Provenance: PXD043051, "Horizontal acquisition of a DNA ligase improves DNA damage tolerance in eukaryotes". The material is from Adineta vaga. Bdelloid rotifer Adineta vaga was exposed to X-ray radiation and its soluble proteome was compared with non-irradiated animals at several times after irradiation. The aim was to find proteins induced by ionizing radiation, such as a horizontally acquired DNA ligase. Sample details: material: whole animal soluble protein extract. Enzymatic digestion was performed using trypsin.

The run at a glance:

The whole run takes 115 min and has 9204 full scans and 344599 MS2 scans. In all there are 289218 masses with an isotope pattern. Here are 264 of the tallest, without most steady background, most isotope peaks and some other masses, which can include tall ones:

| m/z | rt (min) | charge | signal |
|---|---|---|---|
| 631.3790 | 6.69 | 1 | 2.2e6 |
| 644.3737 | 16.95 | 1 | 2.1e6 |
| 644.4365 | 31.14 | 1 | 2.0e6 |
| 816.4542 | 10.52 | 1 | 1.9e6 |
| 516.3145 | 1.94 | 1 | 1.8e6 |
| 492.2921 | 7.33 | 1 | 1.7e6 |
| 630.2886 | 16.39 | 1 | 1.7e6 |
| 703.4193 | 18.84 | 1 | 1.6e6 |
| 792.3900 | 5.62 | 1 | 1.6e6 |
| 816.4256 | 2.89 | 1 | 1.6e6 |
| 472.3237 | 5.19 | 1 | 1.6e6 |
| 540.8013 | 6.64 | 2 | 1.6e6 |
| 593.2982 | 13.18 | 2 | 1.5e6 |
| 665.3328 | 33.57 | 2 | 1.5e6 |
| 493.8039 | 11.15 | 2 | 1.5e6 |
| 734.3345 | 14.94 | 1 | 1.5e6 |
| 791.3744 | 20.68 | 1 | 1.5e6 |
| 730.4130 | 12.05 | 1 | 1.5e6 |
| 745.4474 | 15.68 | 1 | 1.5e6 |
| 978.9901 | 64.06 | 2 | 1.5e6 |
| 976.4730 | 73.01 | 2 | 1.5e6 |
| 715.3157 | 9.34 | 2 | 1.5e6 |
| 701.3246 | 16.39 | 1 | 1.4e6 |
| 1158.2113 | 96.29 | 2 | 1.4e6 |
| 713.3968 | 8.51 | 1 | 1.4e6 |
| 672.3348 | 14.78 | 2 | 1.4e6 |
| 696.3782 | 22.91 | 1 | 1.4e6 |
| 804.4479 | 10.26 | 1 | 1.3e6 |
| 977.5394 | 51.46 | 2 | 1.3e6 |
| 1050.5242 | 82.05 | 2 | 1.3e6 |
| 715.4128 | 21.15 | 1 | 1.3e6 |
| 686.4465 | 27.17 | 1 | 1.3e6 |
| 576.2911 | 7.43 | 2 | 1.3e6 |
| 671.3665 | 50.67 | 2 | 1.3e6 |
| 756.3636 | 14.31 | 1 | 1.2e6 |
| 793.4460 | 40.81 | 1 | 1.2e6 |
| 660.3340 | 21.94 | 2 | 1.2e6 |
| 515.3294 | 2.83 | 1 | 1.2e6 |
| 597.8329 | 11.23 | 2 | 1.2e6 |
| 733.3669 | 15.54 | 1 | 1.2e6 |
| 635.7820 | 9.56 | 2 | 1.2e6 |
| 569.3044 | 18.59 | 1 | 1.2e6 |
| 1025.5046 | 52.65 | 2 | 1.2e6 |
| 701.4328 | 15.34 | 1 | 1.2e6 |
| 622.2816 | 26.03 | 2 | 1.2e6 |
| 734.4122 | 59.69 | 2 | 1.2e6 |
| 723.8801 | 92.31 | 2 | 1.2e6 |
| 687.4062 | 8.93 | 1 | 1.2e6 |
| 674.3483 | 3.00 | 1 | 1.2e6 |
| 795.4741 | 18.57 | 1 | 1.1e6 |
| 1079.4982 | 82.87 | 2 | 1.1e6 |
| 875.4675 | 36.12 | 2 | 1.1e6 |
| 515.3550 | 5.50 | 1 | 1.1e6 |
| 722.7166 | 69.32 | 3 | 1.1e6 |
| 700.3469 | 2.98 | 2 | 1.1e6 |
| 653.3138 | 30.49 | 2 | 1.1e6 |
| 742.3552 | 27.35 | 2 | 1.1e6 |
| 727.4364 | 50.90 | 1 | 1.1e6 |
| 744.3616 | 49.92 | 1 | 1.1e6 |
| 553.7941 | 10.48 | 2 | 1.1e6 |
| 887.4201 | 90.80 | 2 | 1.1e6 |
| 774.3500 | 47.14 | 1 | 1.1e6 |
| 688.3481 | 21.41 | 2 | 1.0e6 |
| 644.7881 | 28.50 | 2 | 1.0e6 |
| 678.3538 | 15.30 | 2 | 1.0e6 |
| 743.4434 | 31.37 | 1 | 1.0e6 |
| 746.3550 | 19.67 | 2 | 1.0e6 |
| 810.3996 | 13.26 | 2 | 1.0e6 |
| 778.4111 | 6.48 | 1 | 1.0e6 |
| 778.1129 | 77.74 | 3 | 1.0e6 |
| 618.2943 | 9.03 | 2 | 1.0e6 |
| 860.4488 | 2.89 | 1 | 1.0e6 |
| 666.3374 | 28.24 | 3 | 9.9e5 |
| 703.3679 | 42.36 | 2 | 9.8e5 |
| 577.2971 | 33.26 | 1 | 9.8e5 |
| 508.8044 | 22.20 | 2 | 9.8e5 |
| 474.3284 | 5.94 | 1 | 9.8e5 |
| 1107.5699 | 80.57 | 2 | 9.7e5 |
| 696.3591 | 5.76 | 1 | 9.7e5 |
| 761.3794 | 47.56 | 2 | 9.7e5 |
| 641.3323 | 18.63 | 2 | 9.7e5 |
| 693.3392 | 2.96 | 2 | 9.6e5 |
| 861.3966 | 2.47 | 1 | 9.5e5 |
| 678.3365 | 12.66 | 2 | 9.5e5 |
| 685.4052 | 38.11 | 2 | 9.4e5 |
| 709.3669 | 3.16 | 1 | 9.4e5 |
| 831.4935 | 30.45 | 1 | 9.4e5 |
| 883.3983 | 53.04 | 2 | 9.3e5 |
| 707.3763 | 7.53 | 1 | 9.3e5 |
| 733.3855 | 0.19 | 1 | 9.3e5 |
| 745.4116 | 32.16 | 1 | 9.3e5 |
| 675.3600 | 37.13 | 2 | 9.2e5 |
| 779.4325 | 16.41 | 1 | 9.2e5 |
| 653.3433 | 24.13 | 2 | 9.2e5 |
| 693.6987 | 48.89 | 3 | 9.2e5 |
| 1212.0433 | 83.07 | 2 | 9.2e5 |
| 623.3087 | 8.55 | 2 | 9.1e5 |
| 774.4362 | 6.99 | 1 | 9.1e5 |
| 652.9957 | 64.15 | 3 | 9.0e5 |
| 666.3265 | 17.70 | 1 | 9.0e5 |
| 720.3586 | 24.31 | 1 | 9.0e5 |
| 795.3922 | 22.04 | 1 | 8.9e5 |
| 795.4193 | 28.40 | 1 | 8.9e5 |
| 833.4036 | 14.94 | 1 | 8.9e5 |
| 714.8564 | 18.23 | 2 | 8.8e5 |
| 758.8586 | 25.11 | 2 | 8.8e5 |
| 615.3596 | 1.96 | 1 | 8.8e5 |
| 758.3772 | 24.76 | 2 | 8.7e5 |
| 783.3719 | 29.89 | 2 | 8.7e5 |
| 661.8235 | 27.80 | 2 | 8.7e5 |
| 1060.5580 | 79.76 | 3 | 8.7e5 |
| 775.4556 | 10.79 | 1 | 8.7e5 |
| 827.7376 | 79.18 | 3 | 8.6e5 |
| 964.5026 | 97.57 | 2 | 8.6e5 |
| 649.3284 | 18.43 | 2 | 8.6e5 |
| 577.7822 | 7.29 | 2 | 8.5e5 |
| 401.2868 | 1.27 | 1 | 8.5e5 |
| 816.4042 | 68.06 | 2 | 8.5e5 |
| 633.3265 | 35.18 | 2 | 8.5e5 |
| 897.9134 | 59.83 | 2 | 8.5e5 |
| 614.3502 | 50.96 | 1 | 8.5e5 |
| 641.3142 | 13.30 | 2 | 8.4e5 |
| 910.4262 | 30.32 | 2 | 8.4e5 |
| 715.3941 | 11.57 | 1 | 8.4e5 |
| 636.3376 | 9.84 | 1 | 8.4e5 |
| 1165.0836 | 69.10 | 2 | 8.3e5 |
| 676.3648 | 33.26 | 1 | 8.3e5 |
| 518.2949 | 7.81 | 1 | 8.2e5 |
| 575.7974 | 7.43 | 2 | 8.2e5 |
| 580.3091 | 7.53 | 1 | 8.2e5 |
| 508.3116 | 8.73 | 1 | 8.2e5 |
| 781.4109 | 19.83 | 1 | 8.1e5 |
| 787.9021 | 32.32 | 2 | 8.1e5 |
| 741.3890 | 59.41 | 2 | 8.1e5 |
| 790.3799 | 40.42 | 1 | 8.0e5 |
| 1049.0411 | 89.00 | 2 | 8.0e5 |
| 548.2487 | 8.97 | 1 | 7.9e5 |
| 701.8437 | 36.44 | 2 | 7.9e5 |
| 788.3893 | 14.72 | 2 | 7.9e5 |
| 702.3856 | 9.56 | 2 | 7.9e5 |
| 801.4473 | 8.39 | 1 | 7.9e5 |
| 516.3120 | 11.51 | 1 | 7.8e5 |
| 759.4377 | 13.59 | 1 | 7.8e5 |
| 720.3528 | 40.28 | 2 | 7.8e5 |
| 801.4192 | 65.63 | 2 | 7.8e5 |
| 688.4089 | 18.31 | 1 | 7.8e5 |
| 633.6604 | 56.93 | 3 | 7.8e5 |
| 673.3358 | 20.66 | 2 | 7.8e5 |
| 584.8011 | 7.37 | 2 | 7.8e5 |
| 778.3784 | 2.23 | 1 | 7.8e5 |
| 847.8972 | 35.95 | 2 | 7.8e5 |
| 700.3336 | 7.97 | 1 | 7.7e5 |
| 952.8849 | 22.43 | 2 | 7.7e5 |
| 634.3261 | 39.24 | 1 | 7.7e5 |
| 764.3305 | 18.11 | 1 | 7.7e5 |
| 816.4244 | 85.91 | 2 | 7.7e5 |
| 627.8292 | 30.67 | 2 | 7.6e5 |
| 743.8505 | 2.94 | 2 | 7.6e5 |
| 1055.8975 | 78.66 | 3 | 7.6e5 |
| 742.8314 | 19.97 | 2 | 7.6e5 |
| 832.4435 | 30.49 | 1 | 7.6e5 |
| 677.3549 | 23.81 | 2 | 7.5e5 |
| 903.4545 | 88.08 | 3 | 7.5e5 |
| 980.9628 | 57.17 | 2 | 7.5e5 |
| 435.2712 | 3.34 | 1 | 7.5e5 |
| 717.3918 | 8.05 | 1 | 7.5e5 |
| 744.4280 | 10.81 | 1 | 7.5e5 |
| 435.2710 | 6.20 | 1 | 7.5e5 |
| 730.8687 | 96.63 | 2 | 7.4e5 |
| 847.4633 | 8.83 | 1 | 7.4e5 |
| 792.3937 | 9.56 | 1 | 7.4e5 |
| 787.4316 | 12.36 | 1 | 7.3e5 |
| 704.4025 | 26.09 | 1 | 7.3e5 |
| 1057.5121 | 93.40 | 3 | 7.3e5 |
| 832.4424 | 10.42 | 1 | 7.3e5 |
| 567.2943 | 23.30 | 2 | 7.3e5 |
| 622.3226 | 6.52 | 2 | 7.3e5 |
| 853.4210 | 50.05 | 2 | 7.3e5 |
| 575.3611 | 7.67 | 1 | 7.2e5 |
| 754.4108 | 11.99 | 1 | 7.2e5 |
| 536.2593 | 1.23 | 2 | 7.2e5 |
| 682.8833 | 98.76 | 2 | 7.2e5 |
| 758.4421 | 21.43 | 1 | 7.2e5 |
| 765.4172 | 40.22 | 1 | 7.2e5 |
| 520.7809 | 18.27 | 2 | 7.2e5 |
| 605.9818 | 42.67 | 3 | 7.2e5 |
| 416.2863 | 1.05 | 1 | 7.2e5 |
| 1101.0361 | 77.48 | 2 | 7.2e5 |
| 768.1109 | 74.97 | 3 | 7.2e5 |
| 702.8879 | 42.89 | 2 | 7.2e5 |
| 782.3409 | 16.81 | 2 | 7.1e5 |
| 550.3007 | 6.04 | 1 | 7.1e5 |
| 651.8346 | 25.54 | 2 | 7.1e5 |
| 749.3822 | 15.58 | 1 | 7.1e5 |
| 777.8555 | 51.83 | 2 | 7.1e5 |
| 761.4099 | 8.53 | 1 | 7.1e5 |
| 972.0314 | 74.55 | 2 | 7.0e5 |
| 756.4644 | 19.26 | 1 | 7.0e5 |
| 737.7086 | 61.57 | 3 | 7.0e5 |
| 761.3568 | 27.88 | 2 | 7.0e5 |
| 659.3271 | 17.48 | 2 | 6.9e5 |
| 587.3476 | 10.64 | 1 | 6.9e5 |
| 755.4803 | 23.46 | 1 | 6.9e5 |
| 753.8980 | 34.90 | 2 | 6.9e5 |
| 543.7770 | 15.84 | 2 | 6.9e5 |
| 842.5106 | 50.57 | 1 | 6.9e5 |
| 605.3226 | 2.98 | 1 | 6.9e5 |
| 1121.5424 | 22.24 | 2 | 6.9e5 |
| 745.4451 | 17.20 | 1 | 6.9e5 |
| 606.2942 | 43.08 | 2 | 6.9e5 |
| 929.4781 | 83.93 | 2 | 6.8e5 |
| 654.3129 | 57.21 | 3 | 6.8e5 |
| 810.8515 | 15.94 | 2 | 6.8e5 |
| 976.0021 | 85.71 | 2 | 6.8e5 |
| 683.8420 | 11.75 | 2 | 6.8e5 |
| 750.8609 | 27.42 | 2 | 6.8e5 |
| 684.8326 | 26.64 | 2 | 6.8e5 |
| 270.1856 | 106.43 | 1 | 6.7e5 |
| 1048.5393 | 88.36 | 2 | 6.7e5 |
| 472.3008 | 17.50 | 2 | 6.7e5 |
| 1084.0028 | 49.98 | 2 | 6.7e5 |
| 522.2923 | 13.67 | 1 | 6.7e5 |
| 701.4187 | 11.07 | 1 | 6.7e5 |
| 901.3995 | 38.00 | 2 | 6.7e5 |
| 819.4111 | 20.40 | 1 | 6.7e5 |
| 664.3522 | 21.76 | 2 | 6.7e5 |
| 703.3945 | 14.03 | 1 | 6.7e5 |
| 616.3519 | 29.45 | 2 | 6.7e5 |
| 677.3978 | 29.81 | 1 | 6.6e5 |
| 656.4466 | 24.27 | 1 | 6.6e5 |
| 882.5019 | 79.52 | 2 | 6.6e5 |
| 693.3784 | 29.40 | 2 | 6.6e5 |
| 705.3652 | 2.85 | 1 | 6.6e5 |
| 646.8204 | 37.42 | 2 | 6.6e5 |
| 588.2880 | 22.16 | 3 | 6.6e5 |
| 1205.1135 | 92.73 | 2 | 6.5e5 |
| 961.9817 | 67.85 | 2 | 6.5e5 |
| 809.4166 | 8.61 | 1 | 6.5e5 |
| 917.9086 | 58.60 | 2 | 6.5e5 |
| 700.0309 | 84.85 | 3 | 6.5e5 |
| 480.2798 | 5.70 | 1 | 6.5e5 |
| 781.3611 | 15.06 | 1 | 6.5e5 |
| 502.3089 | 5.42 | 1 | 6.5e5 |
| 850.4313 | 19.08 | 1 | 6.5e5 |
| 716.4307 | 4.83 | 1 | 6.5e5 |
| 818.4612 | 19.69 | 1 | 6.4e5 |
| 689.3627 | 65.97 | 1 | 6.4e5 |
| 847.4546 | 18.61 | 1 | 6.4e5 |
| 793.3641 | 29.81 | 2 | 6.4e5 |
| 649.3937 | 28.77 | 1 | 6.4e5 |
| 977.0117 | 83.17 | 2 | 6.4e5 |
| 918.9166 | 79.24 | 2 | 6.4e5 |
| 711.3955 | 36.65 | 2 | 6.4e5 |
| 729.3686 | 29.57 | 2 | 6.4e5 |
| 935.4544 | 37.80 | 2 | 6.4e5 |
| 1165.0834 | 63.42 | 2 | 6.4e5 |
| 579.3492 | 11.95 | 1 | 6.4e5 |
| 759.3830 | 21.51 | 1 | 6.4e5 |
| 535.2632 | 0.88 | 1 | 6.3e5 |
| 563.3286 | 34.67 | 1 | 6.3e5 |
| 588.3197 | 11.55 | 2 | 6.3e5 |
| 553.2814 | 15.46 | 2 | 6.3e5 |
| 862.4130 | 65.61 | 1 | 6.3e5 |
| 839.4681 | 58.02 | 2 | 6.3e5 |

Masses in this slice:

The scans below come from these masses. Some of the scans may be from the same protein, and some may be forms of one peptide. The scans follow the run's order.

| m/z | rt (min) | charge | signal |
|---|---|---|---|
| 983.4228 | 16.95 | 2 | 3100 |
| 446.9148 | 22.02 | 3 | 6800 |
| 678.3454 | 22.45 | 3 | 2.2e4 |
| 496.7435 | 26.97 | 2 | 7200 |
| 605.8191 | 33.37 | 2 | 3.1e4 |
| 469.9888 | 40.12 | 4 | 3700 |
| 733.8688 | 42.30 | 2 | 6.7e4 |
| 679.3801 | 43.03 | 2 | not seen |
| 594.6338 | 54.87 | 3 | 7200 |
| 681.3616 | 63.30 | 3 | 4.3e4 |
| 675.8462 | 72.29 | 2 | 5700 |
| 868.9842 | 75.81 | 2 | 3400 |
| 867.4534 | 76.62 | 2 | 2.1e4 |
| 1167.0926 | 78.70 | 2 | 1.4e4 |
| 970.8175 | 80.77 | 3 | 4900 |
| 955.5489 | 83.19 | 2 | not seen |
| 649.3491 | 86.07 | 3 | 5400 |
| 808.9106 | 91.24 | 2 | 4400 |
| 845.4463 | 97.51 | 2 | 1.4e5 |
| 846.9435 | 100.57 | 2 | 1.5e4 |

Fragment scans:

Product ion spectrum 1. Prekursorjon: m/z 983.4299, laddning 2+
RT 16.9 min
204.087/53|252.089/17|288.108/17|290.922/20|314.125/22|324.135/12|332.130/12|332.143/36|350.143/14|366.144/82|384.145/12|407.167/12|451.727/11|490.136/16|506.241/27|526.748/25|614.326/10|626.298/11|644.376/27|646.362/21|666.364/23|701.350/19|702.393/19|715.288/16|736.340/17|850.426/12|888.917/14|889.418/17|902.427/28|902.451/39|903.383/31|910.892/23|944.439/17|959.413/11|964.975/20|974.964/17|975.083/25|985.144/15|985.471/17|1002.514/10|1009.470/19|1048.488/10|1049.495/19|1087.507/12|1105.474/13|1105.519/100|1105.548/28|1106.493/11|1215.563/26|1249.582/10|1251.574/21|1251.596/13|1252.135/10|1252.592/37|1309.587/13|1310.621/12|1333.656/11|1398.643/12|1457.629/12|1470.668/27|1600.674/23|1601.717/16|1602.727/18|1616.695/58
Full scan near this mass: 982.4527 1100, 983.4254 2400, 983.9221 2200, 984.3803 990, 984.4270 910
Assigned peaks: no assignments
Possible sequences: unassigned

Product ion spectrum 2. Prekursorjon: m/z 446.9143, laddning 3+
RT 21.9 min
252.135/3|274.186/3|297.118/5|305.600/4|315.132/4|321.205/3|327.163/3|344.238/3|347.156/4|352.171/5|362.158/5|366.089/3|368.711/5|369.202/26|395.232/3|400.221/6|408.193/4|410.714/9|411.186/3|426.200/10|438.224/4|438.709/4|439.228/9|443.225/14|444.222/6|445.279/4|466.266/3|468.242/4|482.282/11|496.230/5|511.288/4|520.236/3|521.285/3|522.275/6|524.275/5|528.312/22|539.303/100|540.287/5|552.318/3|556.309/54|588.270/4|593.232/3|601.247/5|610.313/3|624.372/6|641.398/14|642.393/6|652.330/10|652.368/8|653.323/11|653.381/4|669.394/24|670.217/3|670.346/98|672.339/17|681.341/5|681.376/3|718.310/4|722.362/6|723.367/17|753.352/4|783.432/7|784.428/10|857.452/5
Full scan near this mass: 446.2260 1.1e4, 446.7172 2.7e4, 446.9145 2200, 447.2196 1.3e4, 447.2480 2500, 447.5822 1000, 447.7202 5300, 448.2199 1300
Assigned peaks:
y3+ +GHR	369.202
y4+ +I	482.282
y5+ +G	539.303
y6+ +M	670.346
y7+ +I	783.432
b4+	443.225
b5+ +L	556.309
b6+ +I	669.394
b8+ +MG	857.452
y3-NH3+	352.171
y5-NH3+	522.275
y6-NH3+	653.323
y6-NH3++	327.163
b4-NH3+	426.200
b6-NH3+	652.368
a5+	528.312
a6+	641.398
internal EGQ-H2O	297.118
internal EGQ	315.132
Possible sequences: {"KEGQLIMGIGHR": 0.95}

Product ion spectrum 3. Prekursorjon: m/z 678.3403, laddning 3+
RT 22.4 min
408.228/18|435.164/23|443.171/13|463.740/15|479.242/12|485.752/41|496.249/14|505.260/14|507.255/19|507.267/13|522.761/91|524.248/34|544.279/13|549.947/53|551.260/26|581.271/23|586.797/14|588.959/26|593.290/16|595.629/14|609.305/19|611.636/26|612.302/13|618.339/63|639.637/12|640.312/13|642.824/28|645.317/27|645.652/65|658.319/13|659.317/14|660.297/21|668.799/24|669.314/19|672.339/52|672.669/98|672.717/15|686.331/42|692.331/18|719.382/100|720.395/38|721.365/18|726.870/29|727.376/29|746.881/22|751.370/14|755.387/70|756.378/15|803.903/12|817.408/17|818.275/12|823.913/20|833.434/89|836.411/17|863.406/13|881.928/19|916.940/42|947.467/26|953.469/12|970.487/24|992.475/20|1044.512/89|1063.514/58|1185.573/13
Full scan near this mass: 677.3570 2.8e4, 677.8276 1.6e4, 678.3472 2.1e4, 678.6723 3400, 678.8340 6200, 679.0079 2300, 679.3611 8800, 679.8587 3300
Assigned peaks:
y4+	505.260
y5+ +I	618.339
y6+ +T	719.382
y7+ +N	833.434
y8+ +H	970.487
y8++	485.752
y11+ +SGA	1185.573
y11++	593.290
y12++ +V	642.824
y14++ +PA	726.870
y15++ +G	755.387
y16++ +H	823.913
y18++ +AD	916.940
y18+++	611.636
y19+++ +T	645.317
b5+	524.248
b6+ +G	581.271
b11+	992.475
b12+ +A	1063.514
y8-NH3+	953.469
y15-NH3++	746.881
b16-NH3++	756.378
a5+	496.249
parent-H2O+++	672.339
parent-NH3+++	672.669
y14++ isotope	727.376
Possible sequences: {"VTADHGPAVSGAHNTIVC[+57.0215]AR": 0.99}

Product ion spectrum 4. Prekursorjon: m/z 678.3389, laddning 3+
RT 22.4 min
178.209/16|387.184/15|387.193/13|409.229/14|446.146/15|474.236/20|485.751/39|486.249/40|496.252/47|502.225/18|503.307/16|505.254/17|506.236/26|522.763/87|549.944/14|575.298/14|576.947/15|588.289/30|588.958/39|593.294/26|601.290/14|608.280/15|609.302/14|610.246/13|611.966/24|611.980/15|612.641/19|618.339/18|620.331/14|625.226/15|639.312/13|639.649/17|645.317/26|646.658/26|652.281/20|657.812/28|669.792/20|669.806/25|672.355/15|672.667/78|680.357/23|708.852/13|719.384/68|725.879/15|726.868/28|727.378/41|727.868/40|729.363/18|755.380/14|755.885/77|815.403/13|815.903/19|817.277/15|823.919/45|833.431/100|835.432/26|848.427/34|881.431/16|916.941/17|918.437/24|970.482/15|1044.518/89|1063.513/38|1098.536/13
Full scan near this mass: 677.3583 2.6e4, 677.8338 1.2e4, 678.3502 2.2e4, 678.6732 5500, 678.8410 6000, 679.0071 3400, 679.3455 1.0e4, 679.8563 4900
Same precursor as scan 3 and at about the same time. Recurring here: that scan's y8+, y8++, y11++, y14++, y15++, y16++, y18++ and y19+++.
Assigned peaks:
y4+	505.254
y5+ +I	618.339
y6+ +T	719.384
y7+ +N	833.431
y8+ +H	970.482
y8++	485.751
y10+ +GA	1098.536
y11++ +S	593.294
y14++ +PAV	726.868
y15++ +G	755.380
y16++ +H	823.919
y17++ +D	881.431
y18++ +A	916.941
y19+++ +T	645.317
b4+	387.184
b9+	848.427
b12+ +SGA	1063.513
b14++ +HN	657.812
y7-H2O+	815.403
b5-H2O+	506.236
b16-H2O++	755.885
parent-NH3+++	672.667
internal TIVC[+57.0215]	474.236
y8++ isotope	486.249
Possible sequences: {"VTADHGPAVSGAHNTIVC[+57.0215]AR": 0.99}

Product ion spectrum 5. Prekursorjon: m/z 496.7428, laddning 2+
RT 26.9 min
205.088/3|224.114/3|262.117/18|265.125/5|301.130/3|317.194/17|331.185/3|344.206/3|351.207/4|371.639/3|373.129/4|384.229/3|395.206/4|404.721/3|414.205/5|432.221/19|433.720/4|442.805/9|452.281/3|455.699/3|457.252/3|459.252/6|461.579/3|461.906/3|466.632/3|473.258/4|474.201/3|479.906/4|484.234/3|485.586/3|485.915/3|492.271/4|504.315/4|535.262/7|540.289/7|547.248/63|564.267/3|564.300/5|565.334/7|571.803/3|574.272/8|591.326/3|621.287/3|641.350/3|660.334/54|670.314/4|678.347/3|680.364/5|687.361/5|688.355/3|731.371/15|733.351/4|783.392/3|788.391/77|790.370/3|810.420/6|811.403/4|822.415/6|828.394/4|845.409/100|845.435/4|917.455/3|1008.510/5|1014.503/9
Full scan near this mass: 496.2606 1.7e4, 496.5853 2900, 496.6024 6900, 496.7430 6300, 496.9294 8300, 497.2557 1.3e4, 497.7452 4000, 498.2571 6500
Assigned peaks:
y3+ +AAR	317.194
y4+ +D	432.221
y5+ +D	547.248
y6+ +L	660.334
y7+ +A	731.371
y8+ +G	788.391
y9+ +G	845.409
b3+ +FGG	262.117
y5-H2O++	265.125
y9-NH3+	828.394
Possible sequences: {"FGGALDDAAR": 0.99}

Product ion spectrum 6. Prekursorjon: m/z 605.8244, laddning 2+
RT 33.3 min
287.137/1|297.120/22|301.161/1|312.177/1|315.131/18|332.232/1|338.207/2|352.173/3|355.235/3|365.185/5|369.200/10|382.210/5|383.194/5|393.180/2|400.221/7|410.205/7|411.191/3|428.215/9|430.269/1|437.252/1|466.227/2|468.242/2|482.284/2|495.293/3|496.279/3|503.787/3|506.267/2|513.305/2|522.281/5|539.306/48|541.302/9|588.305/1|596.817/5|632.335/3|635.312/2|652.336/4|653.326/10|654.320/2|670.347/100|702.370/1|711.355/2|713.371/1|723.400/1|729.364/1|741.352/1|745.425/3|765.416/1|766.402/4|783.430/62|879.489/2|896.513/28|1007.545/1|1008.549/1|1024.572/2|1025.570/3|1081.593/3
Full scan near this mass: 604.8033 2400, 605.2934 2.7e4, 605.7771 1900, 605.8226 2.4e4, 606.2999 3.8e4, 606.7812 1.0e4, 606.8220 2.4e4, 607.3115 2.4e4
Against scan 2, this peptide measures about 128.09 Da lighter. The peaks in common include scan 2's y3+, y4+, y5+, y6+ and y7+. Shifted by that mass: that scan's b4+ to 315.131 (b3+ here), b5+ to 428.215 (b4+ here), b6+ to 541.302 (b5+ here), b8+ to 729.364 (b7+ here).
Assigned peaks:
y2+ +HR	312.177
y3+ +G	369.200
y4+ +I	482.284
y5+ +G	539.306
y6+ +M	670.347
y7+ +I	783.430
y8+ +L	896.513
y9+ +Q	1024.572
y10+ +G	1081.593
b3+ +EGQ	315.131
b4+ +L	428.215
b5+ +I	541.302
b7+ +MG	729.364
y3-NH3+	352.173
y5-NH3+	522.281
y6-NH3+	653.326
y7-NH3+	766.402
y8-NH3+	879.489
y9-NH3+	1007.545
b3-H2O+	297.120
b4-H2O+	410.205
b4-NH3+	411.191
b7-H2O+	711.355
a3+	287.137
a4+	400.221
a5+	513.305
parent-H2O++	596.817
internal QLI	355.235
y9-NH3+ isotope	1008.549
Possible sequences: {"EGQLIMGIGHR": 0.99}

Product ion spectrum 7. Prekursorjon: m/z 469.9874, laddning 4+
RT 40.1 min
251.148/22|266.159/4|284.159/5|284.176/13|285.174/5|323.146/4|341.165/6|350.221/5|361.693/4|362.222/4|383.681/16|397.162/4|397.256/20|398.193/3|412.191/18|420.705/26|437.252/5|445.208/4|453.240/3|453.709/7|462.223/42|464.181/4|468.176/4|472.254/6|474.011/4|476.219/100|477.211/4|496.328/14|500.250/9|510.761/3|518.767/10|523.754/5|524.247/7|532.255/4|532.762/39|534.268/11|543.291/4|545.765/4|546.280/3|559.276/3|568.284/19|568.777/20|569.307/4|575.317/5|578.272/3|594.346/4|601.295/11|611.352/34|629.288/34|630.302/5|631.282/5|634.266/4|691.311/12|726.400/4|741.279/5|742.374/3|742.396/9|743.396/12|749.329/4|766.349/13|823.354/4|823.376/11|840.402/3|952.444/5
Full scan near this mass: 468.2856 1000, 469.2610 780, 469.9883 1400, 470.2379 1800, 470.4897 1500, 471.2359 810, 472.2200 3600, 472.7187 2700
Assigned peaks:
y2+ +HK	284.176
y3+ +L	397.256
y4+ +V	496.328
y5+ +D	611.352
y6+ +M	742.396
b4+	500.250
b5+ +E	629.288
b6+ +H	766.349
b6++	383.681
b7+ +G	823.376
b7++	412.191
b8++ +Q	476.219
b9++ +L	532.762
b10++ +A	568.284
b12++ +MD	691.311
b6-NH3+	749.329
b9-H2O++	523.754
b9-NH3++	524.247
b10-H2O++	559.276
a4+	472.254
a5+	601.295
internal HGQ	323.146
internal VLH	350.221
Possible sequences: {"DRDLEHGQLAMDVLHK": 0.99}

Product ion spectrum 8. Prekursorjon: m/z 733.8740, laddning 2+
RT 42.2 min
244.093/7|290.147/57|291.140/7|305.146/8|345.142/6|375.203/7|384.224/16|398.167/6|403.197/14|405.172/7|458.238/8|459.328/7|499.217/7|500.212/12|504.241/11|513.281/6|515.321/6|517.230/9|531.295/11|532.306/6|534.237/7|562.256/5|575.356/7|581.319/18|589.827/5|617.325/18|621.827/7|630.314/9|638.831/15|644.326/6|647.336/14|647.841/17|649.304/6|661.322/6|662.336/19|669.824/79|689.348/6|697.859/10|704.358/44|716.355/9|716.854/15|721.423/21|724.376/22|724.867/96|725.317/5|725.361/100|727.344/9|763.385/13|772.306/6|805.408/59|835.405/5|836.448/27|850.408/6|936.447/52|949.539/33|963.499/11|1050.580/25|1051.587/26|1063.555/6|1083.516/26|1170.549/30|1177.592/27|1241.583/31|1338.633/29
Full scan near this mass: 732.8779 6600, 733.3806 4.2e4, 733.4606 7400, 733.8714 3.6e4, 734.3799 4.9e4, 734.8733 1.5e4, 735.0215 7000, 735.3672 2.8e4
Assigned peaks:
y2+ +DR	290.147
y3+ +D	405.172
y4+ +V	504.241
y5+ +I	617.325
y6+ +S	704.358
y7+ +T	805.408
y8+ +M	936.447
y9+ +F	1083.516
y10+ +S	1170.549
y11+ +A	1241.583
y12+ +P	1338.633
y12++	669.824
b4+	384.224
b5+ +F	531.295
b6+ +M	662.336
b7+ +T	763.385
b8+ +S	850.408
b9+ +I	963.499
b11+ +VD	1177.592
b5-H2O+	513.281
b6-H2O+	644.326
parent-H2O++	724.867
parent-NH3++	725.361
internal PASF	403.197
internal PASFM	534.237
Possible sequences: {"KPASFMTSIVDDR": 0.99}

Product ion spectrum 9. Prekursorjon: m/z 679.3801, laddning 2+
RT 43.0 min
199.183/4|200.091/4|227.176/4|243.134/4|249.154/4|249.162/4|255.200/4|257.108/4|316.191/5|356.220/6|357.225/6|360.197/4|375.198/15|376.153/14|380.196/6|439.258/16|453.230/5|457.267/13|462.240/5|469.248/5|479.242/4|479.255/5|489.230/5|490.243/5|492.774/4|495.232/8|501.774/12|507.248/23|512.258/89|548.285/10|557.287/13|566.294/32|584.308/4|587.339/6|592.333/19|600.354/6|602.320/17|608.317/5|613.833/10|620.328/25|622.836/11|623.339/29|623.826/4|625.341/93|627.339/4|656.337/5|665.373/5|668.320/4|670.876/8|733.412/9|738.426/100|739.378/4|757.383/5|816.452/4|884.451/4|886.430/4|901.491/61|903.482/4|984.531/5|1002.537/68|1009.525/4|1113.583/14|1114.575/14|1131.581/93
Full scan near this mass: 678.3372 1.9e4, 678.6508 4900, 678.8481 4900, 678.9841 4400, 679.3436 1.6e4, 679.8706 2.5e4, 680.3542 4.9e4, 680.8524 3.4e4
Assigned peaks:
y3+ +EAR	375.198
y4+ +H	512.258
y5+ +I	625.341
y6+ +I	738.426
y7+ +Y	901.491
y8+ +T	1002.537
y8++	501.774
y9+ +E	1131.581
y9++	566.294
y10++ +I	622.836
b2+ +LI	227.176
b3+ +E	356.220
b4+ +T	457.267
b5+ +Y	620.328
b6+ +I	733.412
y4-NH3+	495.232
y5-NH3+	608.317
y7-NH3+	884.451
y8-H2O+	984.531
y8-H2O++	492.774
y9-H2O+	1113.583
y9-H2O++	557.287
y10-H2O++	613.833
b4-H2O+	439.258
b5-H2O+	602.320
a2+	199.183
a5+	592.333
internal IE	243.134
internal IHE	380.196
internal IETY	507.248
Possible sequences: {"LIETYIIHEAR": 0.75, "anything else": 0.25}

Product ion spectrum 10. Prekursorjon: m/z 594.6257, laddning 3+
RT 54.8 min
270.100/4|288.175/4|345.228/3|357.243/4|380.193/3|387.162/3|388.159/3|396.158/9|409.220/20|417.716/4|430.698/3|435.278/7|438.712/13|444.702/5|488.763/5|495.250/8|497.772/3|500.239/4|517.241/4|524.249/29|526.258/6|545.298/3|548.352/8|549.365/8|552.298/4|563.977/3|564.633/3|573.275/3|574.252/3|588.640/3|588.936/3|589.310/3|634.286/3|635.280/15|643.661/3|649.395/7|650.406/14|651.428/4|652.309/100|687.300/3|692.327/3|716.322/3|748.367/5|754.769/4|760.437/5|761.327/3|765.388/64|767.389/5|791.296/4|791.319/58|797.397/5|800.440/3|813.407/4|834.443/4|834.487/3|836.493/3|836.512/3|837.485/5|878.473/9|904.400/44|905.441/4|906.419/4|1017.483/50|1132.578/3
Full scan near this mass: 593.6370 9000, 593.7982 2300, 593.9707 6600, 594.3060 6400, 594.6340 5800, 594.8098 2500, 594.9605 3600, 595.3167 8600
Assigned peaks:
y3+ +FSR	409.220
y4+ +D	524.249
y5+ +Q	652.309
y6+ +L	765.388
y7+ +L	878.473
y13++	797.397
b7+	791.319
b7++	396.158
b8+ +L	904.400
b9+ +L	1017.483
y5-H2O+	634.286
y5-NH3+	635.280
y6-NH3+	748.367
b9-H2O++	500.239
Possible sequences: {"STSRDEDLLLQDFSR": 0.99}

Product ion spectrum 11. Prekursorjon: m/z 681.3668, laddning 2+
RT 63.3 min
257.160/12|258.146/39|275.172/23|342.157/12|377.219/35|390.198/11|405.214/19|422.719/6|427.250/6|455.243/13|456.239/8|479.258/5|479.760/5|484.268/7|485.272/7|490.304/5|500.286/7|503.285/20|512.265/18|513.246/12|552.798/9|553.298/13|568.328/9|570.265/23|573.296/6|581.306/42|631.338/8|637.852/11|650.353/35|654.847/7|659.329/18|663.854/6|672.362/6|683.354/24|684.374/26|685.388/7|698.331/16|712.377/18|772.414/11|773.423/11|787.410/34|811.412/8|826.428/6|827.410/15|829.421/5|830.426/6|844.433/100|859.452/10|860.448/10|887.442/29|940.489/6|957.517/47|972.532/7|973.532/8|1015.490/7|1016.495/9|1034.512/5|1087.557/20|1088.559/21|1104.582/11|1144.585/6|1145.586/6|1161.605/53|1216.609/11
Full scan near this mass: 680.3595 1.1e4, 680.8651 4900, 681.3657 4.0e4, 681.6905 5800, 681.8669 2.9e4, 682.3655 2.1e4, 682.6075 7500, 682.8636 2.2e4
Assigned peaks:
y2+ +QK	275.172
y3+ +D	390.198
y4+ +L	503.285
y5+ +F	650.353
y6+ +H	787.410
y7+ +G	844.433
y7++	422.719
y8+ +I	957.517
y8++	479.258
y9+ +F	1104.582
y9++	552.798
y10+ +G	1161.605
y10++	581.306
y11++ +L	637.852
b3+ +SLG	258.146
b4+ +F	405.214
b7+ +IGH	712.377
b8+ +F	859.452
b9+ +L	972.532
b10+ +D	1087.557
y2-H2O+	257.160
y4-H2O+	485.272
y7-H2O+	826.428
y7-NH3+	827.410
y8-NH3+	940.489
y10-NH3+	1144.585
b5-H2O+	500.286
a4+	377.219
parent-H2O++	672.362
internal GHF	342.157
internal FIGH	455.243
internal HFLD	513.246
y8++ isotope	479.760
b8+ isotope	860.448
b9+ isotope	973.532
b10+ isotope	1088.559
y10-NH3+ isotope	1145.586
Possible sequences: {"SLGFIGHFLDQK": 0.99}

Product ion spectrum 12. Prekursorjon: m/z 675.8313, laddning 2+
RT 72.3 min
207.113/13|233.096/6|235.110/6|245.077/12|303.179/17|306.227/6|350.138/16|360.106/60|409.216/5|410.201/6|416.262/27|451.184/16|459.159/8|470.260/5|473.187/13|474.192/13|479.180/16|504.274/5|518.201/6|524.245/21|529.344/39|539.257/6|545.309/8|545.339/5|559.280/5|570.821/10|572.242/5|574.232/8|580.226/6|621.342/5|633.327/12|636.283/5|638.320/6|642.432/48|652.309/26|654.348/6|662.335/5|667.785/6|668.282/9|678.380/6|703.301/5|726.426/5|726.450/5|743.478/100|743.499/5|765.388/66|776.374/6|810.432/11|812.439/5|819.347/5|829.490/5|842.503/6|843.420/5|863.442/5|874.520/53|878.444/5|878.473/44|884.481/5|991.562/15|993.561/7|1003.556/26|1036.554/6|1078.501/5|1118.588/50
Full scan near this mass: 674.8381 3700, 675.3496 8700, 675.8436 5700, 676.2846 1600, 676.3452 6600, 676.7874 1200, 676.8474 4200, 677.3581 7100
Against scan 10, this peptide measures about 431.21 Da lighter. Shared peaks include that scan's y3+, y4+, y5+, y6+ and y7+. Moved by the same mass: scan 10's b7+ to 360.106 (b3+ here), b8+ to 473.187 (b4+ here).
Assigned peaks:
y3+ +FSR	409.216
y4+ +D	524.245
y5+ +Q	652.309
y6+ +L	765.388
y7+ +L	878.473
y8+ +L	991.562
b2+ +DE	245.077
b3+ +D	360.106
b4+ +L	473.187
internal LLQD	470.260
Possible sequences: {"DEDLLLQDFSR": 0.99}

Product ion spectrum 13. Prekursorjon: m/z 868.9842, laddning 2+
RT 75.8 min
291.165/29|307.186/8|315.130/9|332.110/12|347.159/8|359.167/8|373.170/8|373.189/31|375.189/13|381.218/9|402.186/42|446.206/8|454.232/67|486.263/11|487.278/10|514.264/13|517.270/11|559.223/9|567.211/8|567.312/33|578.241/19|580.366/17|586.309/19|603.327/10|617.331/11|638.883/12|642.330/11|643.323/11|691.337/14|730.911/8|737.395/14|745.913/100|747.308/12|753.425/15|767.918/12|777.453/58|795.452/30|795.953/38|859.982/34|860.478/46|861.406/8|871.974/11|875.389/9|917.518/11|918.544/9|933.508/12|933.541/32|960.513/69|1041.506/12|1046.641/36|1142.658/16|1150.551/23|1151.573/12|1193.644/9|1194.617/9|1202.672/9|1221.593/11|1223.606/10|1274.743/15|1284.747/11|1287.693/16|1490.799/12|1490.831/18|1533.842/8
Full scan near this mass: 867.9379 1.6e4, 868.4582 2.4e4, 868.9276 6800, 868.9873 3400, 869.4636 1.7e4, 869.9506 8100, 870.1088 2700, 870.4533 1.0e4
Assigned peaks:
y3+ +SGK	291.165
y4+ +Y	454.232
y5+ +L	567.312
y7+ +PL	777.453
y8+ +R	933.541
y9+ +L	1046.641
y10++ +I	580.366
y11+ +D	1274.743
y13+ +SE	1490.831
y13++	745.913
y14++ +V	795.452
b5+	578.241
b6+ +I	691.337
b8+ +LR	960.513
b13+	1533.842
y13-NH3++	737.395
parent-H2O++	859.982
parent-NH3++	860.478
internal SED	332.110
y14++ isotope	795.953
Possible sequences: {"FVSEDILRPLLYSGK": 0.99}

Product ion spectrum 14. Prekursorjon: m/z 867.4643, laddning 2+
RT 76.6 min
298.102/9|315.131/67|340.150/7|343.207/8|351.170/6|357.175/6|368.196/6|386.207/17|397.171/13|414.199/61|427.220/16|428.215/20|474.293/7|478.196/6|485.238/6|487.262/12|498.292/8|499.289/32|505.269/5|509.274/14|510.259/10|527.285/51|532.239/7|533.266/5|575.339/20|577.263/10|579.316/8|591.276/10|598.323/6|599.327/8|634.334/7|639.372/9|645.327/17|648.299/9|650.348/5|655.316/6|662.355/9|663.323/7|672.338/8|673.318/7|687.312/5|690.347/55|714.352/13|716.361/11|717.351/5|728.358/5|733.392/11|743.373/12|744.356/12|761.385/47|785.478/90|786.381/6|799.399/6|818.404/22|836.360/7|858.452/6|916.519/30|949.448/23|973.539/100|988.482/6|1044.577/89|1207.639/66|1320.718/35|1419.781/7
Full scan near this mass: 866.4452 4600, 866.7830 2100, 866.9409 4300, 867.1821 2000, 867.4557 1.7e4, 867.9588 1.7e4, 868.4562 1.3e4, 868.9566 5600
Assigned peaks:
y4+	474.293
y5+ +T	575.339
y7+ +PI	785.478
y8+ +M	916.519
y9+ +G	973.539
y10+ +A	1044.577
y11+ +Y	1207.639
y12+ +L	1320.718
y13+ +V	1419.781
b3+ +GQE	315.131
b4+ +V	414.199
b5+ +L	527.285
b6+ +Y	690.347
b7+ +A	761.385
b8+ +G	818.404
b9+ +M	949.448
b3-NH3+	298.102
b4-NH3+	397.171
b5-H2O+	509.274
b5-NH3+	510.259
b6-H2O+	672.338
b6-NH3+	673.318
b7-H2O+	743.373
b7-NH3+	744.356
a4+	386.207
a5+	499.289
a6+	662.355
a7+	733.392
parent-H2O++	858.452
internal QEV	357.175
internal PITD	427.220
internal EVLY	505.269
internal PITDVI	639.372
Possible sequences: {"GQEVLYAGMPITDVIK": 0.99}

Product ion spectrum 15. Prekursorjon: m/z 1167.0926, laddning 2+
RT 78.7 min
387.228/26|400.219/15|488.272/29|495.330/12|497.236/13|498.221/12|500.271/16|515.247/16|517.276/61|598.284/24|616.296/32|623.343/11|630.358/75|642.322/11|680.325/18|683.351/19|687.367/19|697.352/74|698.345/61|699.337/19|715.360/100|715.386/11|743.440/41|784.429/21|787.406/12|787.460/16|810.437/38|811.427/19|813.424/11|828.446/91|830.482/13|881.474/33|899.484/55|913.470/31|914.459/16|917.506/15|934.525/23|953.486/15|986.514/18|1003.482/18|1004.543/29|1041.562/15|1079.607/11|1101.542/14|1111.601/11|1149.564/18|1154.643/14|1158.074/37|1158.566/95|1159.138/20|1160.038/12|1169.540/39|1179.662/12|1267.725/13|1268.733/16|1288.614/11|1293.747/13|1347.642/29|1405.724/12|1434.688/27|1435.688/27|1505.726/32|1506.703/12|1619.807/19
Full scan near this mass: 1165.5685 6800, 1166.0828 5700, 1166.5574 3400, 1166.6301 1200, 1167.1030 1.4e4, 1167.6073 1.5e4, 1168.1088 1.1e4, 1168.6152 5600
Assigned peaks:
y4+	517.276
y5+ +L	630.358
y6+ +L	743.440
y7+ +S	830.482
y8+ +S	917.506
y9+ +S	1004.543
y12+ +DNN	1347.642
y13+ +S	1434.688
y14+ +A	1505.726
b4+	400.219
b5+ +D	515.247
b6+ +T	616.296
b7+ +V	715.360
b8+ +L	828.446
b9+ +A	899.484
b10+ +S	986.514
b11+ +D	1101.542
b5-H2O+	497.236
b5-NH3+	498.221
b6-H2O+	598.284
b7-H2O+	697.352
b7-NH3+	698.345
b8-H2O+	810.437
b8-NH3+	811.427
b9-H2O+	881.474
a7+	687.367
parent-H2O++	1158.074
parent-NH3++	1158.566
y13+ isotope	1435.688
Possible sequences: {"TNLADTVLASDNNSSSLLNLDR": 0.99}

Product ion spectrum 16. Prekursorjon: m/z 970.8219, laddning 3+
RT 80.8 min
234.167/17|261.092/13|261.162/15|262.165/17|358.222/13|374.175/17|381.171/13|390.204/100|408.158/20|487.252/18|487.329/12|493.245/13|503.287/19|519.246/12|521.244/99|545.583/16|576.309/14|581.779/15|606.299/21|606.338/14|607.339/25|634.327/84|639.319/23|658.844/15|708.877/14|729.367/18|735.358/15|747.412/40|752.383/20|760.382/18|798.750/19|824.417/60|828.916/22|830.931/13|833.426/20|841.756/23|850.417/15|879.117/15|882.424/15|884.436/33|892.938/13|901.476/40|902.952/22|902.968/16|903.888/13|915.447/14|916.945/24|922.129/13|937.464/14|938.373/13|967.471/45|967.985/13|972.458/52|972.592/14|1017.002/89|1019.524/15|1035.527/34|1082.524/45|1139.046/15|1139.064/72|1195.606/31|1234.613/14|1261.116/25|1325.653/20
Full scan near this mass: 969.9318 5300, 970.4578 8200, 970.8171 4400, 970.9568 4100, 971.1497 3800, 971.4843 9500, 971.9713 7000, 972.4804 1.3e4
Assigned peaks:
y7+	833.426
y18++	916.945
y19++ +T	967.471
y20++ +V	1017.002
y21++ +M	1082.524
y22++ +L	1139.064
y23++ +I	1195.606
y24++ +M	1261.116
y25++ +E	1325.653
b2+ +FL	261.162
b3+ +E	390.204
b4+ +M	521.244
b5+ +I	634.327
b6+ +L	747.412
a4+	493.245
internal EM	261.092
internal LEM	374.175
Possible sequences: {"FLEMILMVTADHGPAVSGAHNTIVC[+57.0215]AR": 0.90}

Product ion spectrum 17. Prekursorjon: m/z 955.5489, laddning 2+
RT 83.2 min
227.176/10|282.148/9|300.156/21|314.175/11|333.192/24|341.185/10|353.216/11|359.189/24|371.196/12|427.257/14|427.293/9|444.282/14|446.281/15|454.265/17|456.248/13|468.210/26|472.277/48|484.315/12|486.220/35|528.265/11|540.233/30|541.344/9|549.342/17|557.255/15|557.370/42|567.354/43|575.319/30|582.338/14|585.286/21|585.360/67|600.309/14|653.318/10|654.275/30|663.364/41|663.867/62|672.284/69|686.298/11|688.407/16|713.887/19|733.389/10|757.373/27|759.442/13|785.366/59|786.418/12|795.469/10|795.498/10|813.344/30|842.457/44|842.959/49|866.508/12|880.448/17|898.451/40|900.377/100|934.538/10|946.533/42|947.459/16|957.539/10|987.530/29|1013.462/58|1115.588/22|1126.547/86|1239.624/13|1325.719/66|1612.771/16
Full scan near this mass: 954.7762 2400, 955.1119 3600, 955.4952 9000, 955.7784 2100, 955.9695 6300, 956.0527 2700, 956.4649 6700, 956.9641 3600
Assigned peaks:
y2+ +WK	333.192
y3+ +L	446.281
y4+ +E	575.319
y5+ +L	688.407
y6+ +A	759.442
y8+ +NN	987.530
y9+ +Q	1115.588
y11+ +PI	1325.719
y11++	663.364
y12++ +T	713.887
y15++ +LSG	842.457
b2+ +LI	227.176
b4+ +LS	427.293
b5+ +G	484.315
b6+ +T	585.360
b8+ +PI	795.498
y13-H2O++	733.389
b6-H2O+	567.354
a6+	557.370
parent-H2O++	946.533
internal ALEL	427.257
y11++ isotope	663.867
y15++ isotope	842.959
Possible sequences: {"LILSGTPIQNNALELWK": 0.99}

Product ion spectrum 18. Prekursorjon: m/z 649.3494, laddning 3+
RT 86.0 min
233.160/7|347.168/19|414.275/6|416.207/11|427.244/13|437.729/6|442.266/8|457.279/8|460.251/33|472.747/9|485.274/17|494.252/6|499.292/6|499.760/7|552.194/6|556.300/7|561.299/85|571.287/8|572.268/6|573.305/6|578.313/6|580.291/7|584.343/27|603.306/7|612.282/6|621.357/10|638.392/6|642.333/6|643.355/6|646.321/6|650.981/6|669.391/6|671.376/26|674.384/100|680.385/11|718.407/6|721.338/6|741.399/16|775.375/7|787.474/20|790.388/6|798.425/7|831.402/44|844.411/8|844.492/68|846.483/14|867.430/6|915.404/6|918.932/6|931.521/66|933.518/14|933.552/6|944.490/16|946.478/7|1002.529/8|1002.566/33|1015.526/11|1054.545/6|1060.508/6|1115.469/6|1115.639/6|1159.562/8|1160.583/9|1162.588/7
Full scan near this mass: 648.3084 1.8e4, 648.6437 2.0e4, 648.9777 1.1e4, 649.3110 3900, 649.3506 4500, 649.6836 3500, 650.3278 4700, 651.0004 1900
Assigned peaks:
y3+ +GDR	347.168
y4+ +I	460.251
y5+ +T	561.299
y6+ +L	674.384
y7+ +L	787.474
y8+ +G	844.492
y9+ +S	931.521
y10+ +A	1002.566
y11+ +L	1115.639
b5+	485.274
b6+ +V	584.343
b7+ +S	671.376
b8+ +C[+57.0215]	831.402
b8++	416.207
b9+ +L	944.490
b9++	472.747
b10+ +A	1015.526
b12+ +SG	1159.562
b12++	580.291
b10-NH3++	499.760
b12-H2O++	571.287
a5+	457.279
parent-H2O+++	643.355
Possible sequences: {"AGKDLVSC[+57.0215]LASGLLTIGDR": 0.99}

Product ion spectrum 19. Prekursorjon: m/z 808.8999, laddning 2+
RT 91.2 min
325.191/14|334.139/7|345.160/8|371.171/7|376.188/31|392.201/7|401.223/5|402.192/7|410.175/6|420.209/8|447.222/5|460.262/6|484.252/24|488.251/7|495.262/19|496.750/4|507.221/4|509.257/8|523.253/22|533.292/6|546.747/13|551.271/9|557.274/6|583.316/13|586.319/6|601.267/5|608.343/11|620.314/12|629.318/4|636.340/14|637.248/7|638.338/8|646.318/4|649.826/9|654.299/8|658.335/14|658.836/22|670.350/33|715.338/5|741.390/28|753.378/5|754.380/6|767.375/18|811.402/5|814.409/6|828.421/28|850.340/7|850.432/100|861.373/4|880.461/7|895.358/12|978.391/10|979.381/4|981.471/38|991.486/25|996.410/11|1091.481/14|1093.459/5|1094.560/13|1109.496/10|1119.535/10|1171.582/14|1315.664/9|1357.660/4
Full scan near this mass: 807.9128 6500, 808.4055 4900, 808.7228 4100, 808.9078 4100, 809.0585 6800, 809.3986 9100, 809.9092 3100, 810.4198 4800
Assigned peaks:
y4+	420.209
y5+ +L	533.292
y7+ +GY	753.378
y8+ +P	850.432
y9+ +M	981.471
y10+ +L	1094.560
b3+ +LFD	376.188
b4+ +F	523.253
b5+ +L	636.340
b6+ +M	767.375
a4+	495.262
a5+	608.343
internal FLM	392.201
internal PGYLG	488.251
Possible sequences: {"LFDFLMPGYLGSEK": 0.90}

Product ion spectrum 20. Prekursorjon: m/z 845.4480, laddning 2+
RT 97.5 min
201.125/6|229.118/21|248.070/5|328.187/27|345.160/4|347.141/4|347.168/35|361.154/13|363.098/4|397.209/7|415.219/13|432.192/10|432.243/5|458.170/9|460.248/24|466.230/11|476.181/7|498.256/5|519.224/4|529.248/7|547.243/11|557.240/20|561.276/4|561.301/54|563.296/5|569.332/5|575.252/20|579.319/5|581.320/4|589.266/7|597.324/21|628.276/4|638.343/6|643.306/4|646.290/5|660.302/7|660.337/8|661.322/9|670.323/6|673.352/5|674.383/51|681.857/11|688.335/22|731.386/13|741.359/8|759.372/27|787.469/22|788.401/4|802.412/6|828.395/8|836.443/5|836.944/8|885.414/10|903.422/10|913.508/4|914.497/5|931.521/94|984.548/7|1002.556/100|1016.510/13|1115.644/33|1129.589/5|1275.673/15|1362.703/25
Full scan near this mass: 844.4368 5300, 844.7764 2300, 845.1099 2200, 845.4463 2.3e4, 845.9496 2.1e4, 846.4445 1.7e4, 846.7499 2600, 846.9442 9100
Against scan 18, the neutral mass is about 256.14 Da lighter. The peaks in common include scan 18's y3+, y4+, y5+, y6+, y7+, y9+, y10+ and y11+. Moved by the same mass: scan 18's b8+ to 575.252 (b5+ here), b9+ to 688.335 (b6+ here), b10+ to 759.372 (b7+ here), b12+ to 903.422 (b9+ here).
Assigned peaks:
y3+ +GDR	347.168
y4+ +I	460.248
y5+ +T	561.301
y6+ +L	674.383
y7+ +L	787.469
y9+ +SG	931.521
y10+ +A	1002.556
y11+ +L	1115.644
y12+ +C[+57.0215]	1275.673
y12++	638.343
y13+ +S	1362.703
y13++	681.857
y14++ +V	731.386
b2+ +DL	229.118
b3+ +V	328.187
b4+ +S	415.219
b5+ +C[+57.0215]	575.252
b6+ +L	688.335
b7+ +A	759.372
b9+ +SG	903.422
b10+ +L	1016.510
b11+ +L	1129.589
y9-H2O+	913.508
y9-NH3+	914.497
y10-H2O+	984.548
b4-H2O+	397.209
b5-H2O+	557.240
b6-H2O+	670.323
b7-H2O+	741.359
b8-H2O+	828.395
b9-H2O+	885.414
a2+	201.125
a6+	660.337
parent-H2O++	836.443
internal SC[+57.0215]	248.070
internal C[+57.0215]LA	345.160
internal VSC[+57.0215]	347.141
internal SC[+57.0215]L	361.154
internal SC[+57.0215]LA	432.192
parent-H2O++ isotope	836.944
Possible sequences: {"DLVSC[+57.0215]LASGLLTIGDR": 0.99}

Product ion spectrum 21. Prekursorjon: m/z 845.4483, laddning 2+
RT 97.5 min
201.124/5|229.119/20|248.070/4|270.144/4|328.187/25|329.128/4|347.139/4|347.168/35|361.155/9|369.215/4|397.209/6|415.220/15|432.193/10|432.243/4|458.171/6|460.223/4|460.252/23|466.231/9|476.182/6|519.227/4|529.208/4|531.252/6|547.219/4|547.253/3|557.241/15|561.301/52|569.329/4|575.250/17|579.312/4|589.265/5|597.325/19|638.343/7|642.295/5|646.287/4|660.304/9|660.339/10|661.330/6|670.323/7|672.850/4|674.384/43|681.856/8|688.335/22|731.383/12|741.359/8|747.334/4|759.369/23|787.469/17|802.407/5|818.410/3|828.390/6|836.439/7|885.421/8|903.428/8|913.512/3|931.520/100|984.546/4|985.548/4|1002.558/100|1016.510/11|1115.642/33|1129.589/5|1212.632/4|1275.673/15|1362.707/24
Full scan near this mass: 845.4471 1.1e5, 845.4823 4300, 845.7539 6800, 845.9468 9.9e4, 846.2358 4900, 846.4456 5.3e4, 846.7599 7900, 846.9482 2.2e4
The same precursor as scan 20 and at about the same time. Recurring here: that scan's y7+, y9+, y10+, y11+, y12+, y12++, y13+ and y13++.
Assigned peaks:
y3+ +GDR	347.168
y4+ +I	460.252
y5+ +T	561.301
y6+ +L	674.384
y7+ +L	787.469
y9+ +SG	931.520
y10+ +A	1002.558
y11+ +L	1115.642
y12+ +C[+57.0215]	1275.673
y12++	638.343
y13+ +S	1362.707
y13++	681.856
b2+ +DL	229.119
b3+ +V	328.187
b4+ +S	415.220
b5+ +C[+57.0215]	575.250
b6+ +L	688.335
b7+ +A	759.369
b9+ +SG	903.428
b10+ +L	1016.510
b11+ +L	1129.589
y9-H2O+	913.512
y10-H2O+	984.546
y13-H2O++	672.850
b4-H2O+	397.209
b5-H2O+	557.241
b6-H2O+	670.323
b7-H2O+	741.359
b8-H2O+	828.390
b9-H2O+	885.421
b12-H2O+	1212.632
a2+	201.124
a5+	547.253
a6+	660.339
parent-H2O++	836.439
internal SC[+57.0215]	248.070
internal VSC[+57.0215]-H2O	329.128
internal VSC[+57.0215]	347.139
internal SC[+57.0215]L	361.155
internal SC[+57.0215]LA	432.193
internal LVSC[+57.0215]	460.223
y10-H2O+ isotope	985.548
Possible sequences: {"DLVSC[+57.0215]LASGLLTIGDR": 0.99}

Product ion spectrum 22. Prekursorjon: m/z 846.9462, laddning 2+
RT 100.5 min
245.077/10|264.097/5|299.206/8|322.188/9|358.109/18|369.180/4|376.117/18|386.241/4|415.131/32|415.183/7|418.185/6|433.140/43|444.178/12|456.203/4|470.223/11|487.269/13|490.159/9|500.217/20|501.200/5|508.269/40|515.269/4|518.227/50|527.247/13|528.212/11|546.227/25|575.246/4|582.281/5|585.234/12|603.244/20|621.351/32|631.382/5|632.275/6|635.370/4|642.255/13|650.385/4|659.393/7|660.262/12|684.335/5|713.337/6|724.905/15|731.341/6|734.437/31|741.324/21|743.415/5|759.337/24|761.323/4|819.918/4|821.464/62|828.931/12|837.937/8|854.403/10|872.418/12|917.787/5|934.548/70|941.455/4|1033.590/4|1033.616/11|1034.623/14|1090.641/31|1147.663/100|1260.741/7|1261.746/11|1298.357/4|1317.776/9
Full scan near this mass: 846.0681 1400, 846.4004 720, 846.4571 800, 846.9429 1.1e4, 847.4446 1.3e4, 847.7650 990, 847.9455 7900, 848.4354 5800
Assigned peaks:
y2+ +FR	322.188
y3+ +W	508.269
y4+ +L	621.351
y5+ +L	734.437
y6+ +S	821.464
y7+ +L	934.548
y8+ +V	1033.616
y9+ +G	1090.641
y10+ +G	1147.663
y11+ +I	1260.741
y12+ +G	1317.776
y12++	659.393
y13++ +M	724.905
b2+ +ED	245.077
b3+ +M	376.117
b4+ +G	433.140
b5+ +I	546.227
b6+ +G	603.244
b7+ +G	660.262
b8+ +V	759.337
b9+ +L	872.418
y12-H2O++	650.385
b3-H2O+	358.109
b4-H2O+	415.131
b5-H2O+	528.212
b6-H2O+	585.234
b7-H2O+	642.255
b8-H2O+	741.324
b9-H2O+	854.403
b10-H2O+	941.455
a5+	518.227
a6+	575.246
a7+	632.275
a8+	731.341
parent-H2O++	837.937
y11+ isotope	1261.746
Possible sequences: {"EDMGIGGVLSLLWFR": 0.99}

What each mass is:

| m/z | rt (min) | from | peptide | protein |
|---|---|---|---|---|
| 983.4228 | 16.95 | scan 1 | unknown | - |
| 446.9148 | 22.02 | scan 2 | KEGQLIMGIGHR | ATP-citrate synthase (A0A814MB31) |
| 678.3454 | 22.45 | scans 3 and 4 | VTADHGPAVSGAHNTIVC[+57.0215]AR | ATP-citrate synthase (A0A814MB31) |
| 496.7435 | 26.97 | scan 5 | FGGALDDAAR | ATP-citrate synthase (A0A814MB31) |
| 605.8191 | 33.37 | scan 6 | EGQLIMGIGHR | ATP-citrate synthase (A0A814MB31) |
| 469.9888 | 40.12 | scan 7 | DRDLEHGQLAMDVLHK | TATA-binding protein-associated factor 172 (A0A815F871) |
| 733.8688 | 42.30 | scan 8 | KPASFMTSIVDDR | ATP-citrate synthase (A0A814MB31) |
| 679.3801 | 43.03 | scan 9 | LIETYIIHEAR (uncertain) | - |
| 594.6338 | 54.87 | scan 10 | STSRDEDLLLQDFSR | Translocon-associated protein subunit gamma (A0A816FI46) |
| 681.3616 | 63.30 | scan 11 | SLGFIGHFLDQK | ATP-citrate synthase (A0A814MB31) |
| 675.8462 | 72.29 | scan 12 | DEDLLLQDFSR | Translocon-associated protein subunit gamma (A0A816FI46) |
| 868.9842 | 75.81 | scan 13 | FVSEDILRPLLYSGK | TATA-binding protein-associated factor 172 (A0A815F871) |
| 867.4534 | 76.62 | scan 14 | GQEVLYAGMPITDVIK | ATP-citrate synthase (A0A814MB31) |
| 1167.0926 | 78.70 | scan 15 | TNLADTVLASDNNSSSLLNLDR | TATA-binding protein-associated factor 172 (A0A815F871) |
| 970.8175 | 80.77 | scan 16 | FLEMILMVTADHGPAVSGAHNTIVC[+57.0215]AR | ATP-citrate synthase (A0A814MB31) |
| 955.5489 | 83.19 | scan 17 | LILSGTPIQNNALELWK | TATA-binding protein-associated factor 172 (A0A815F871) |
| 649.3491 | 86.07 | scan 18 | AGKDLVSC[+57.0215]LASGLLTIGDR | ATP-citrate synthase (A0A814MB31) |
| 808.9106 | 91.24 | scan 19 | LFDFLMPGYLGSEK | TATA-binding protein-associated factor 172 (A0A815F871) |
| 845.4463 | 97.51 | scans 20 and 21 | DLVSC[+57.0215]LASGLLTIGDR | ATP-citrate synthase (A0A814MB31) |
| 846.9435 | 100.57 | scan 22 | EDMGIGGVLSLLWFR | ATP-citrate synthase (A0A814MB31) |

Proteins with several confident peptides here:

- Scans 2, 3, 4, 5, 6, 8, 11, 14, 16, 18, 20, 21 and 22: 11 peptides of ATP-citrate synthase (EDS130_LOCUS16050, A0A814MB31, Adineta ricciae). These scans cover residues 840-883, 893-948, 969-980 and 1070-1081 of its 1103 residues.
- Scans 7, 13, 15, 17 and 19: 5 peptides of TATA-binding protein-associated factor 172 (EDS130_LOCUS31756, A0A815F871, Adineta ricciae). These scans cover residues 1140-1154, 1226-1256, 1272-1287 and 1552-1573 of its 1641 residues.
- Scans 10 and 12: 2 peptides of Translocon-associated protein subunit gamma (EDS130_LOCUS528, A0A816FI46, Adineta ricciae). These scans cover residues 6-20 of its 181 residues.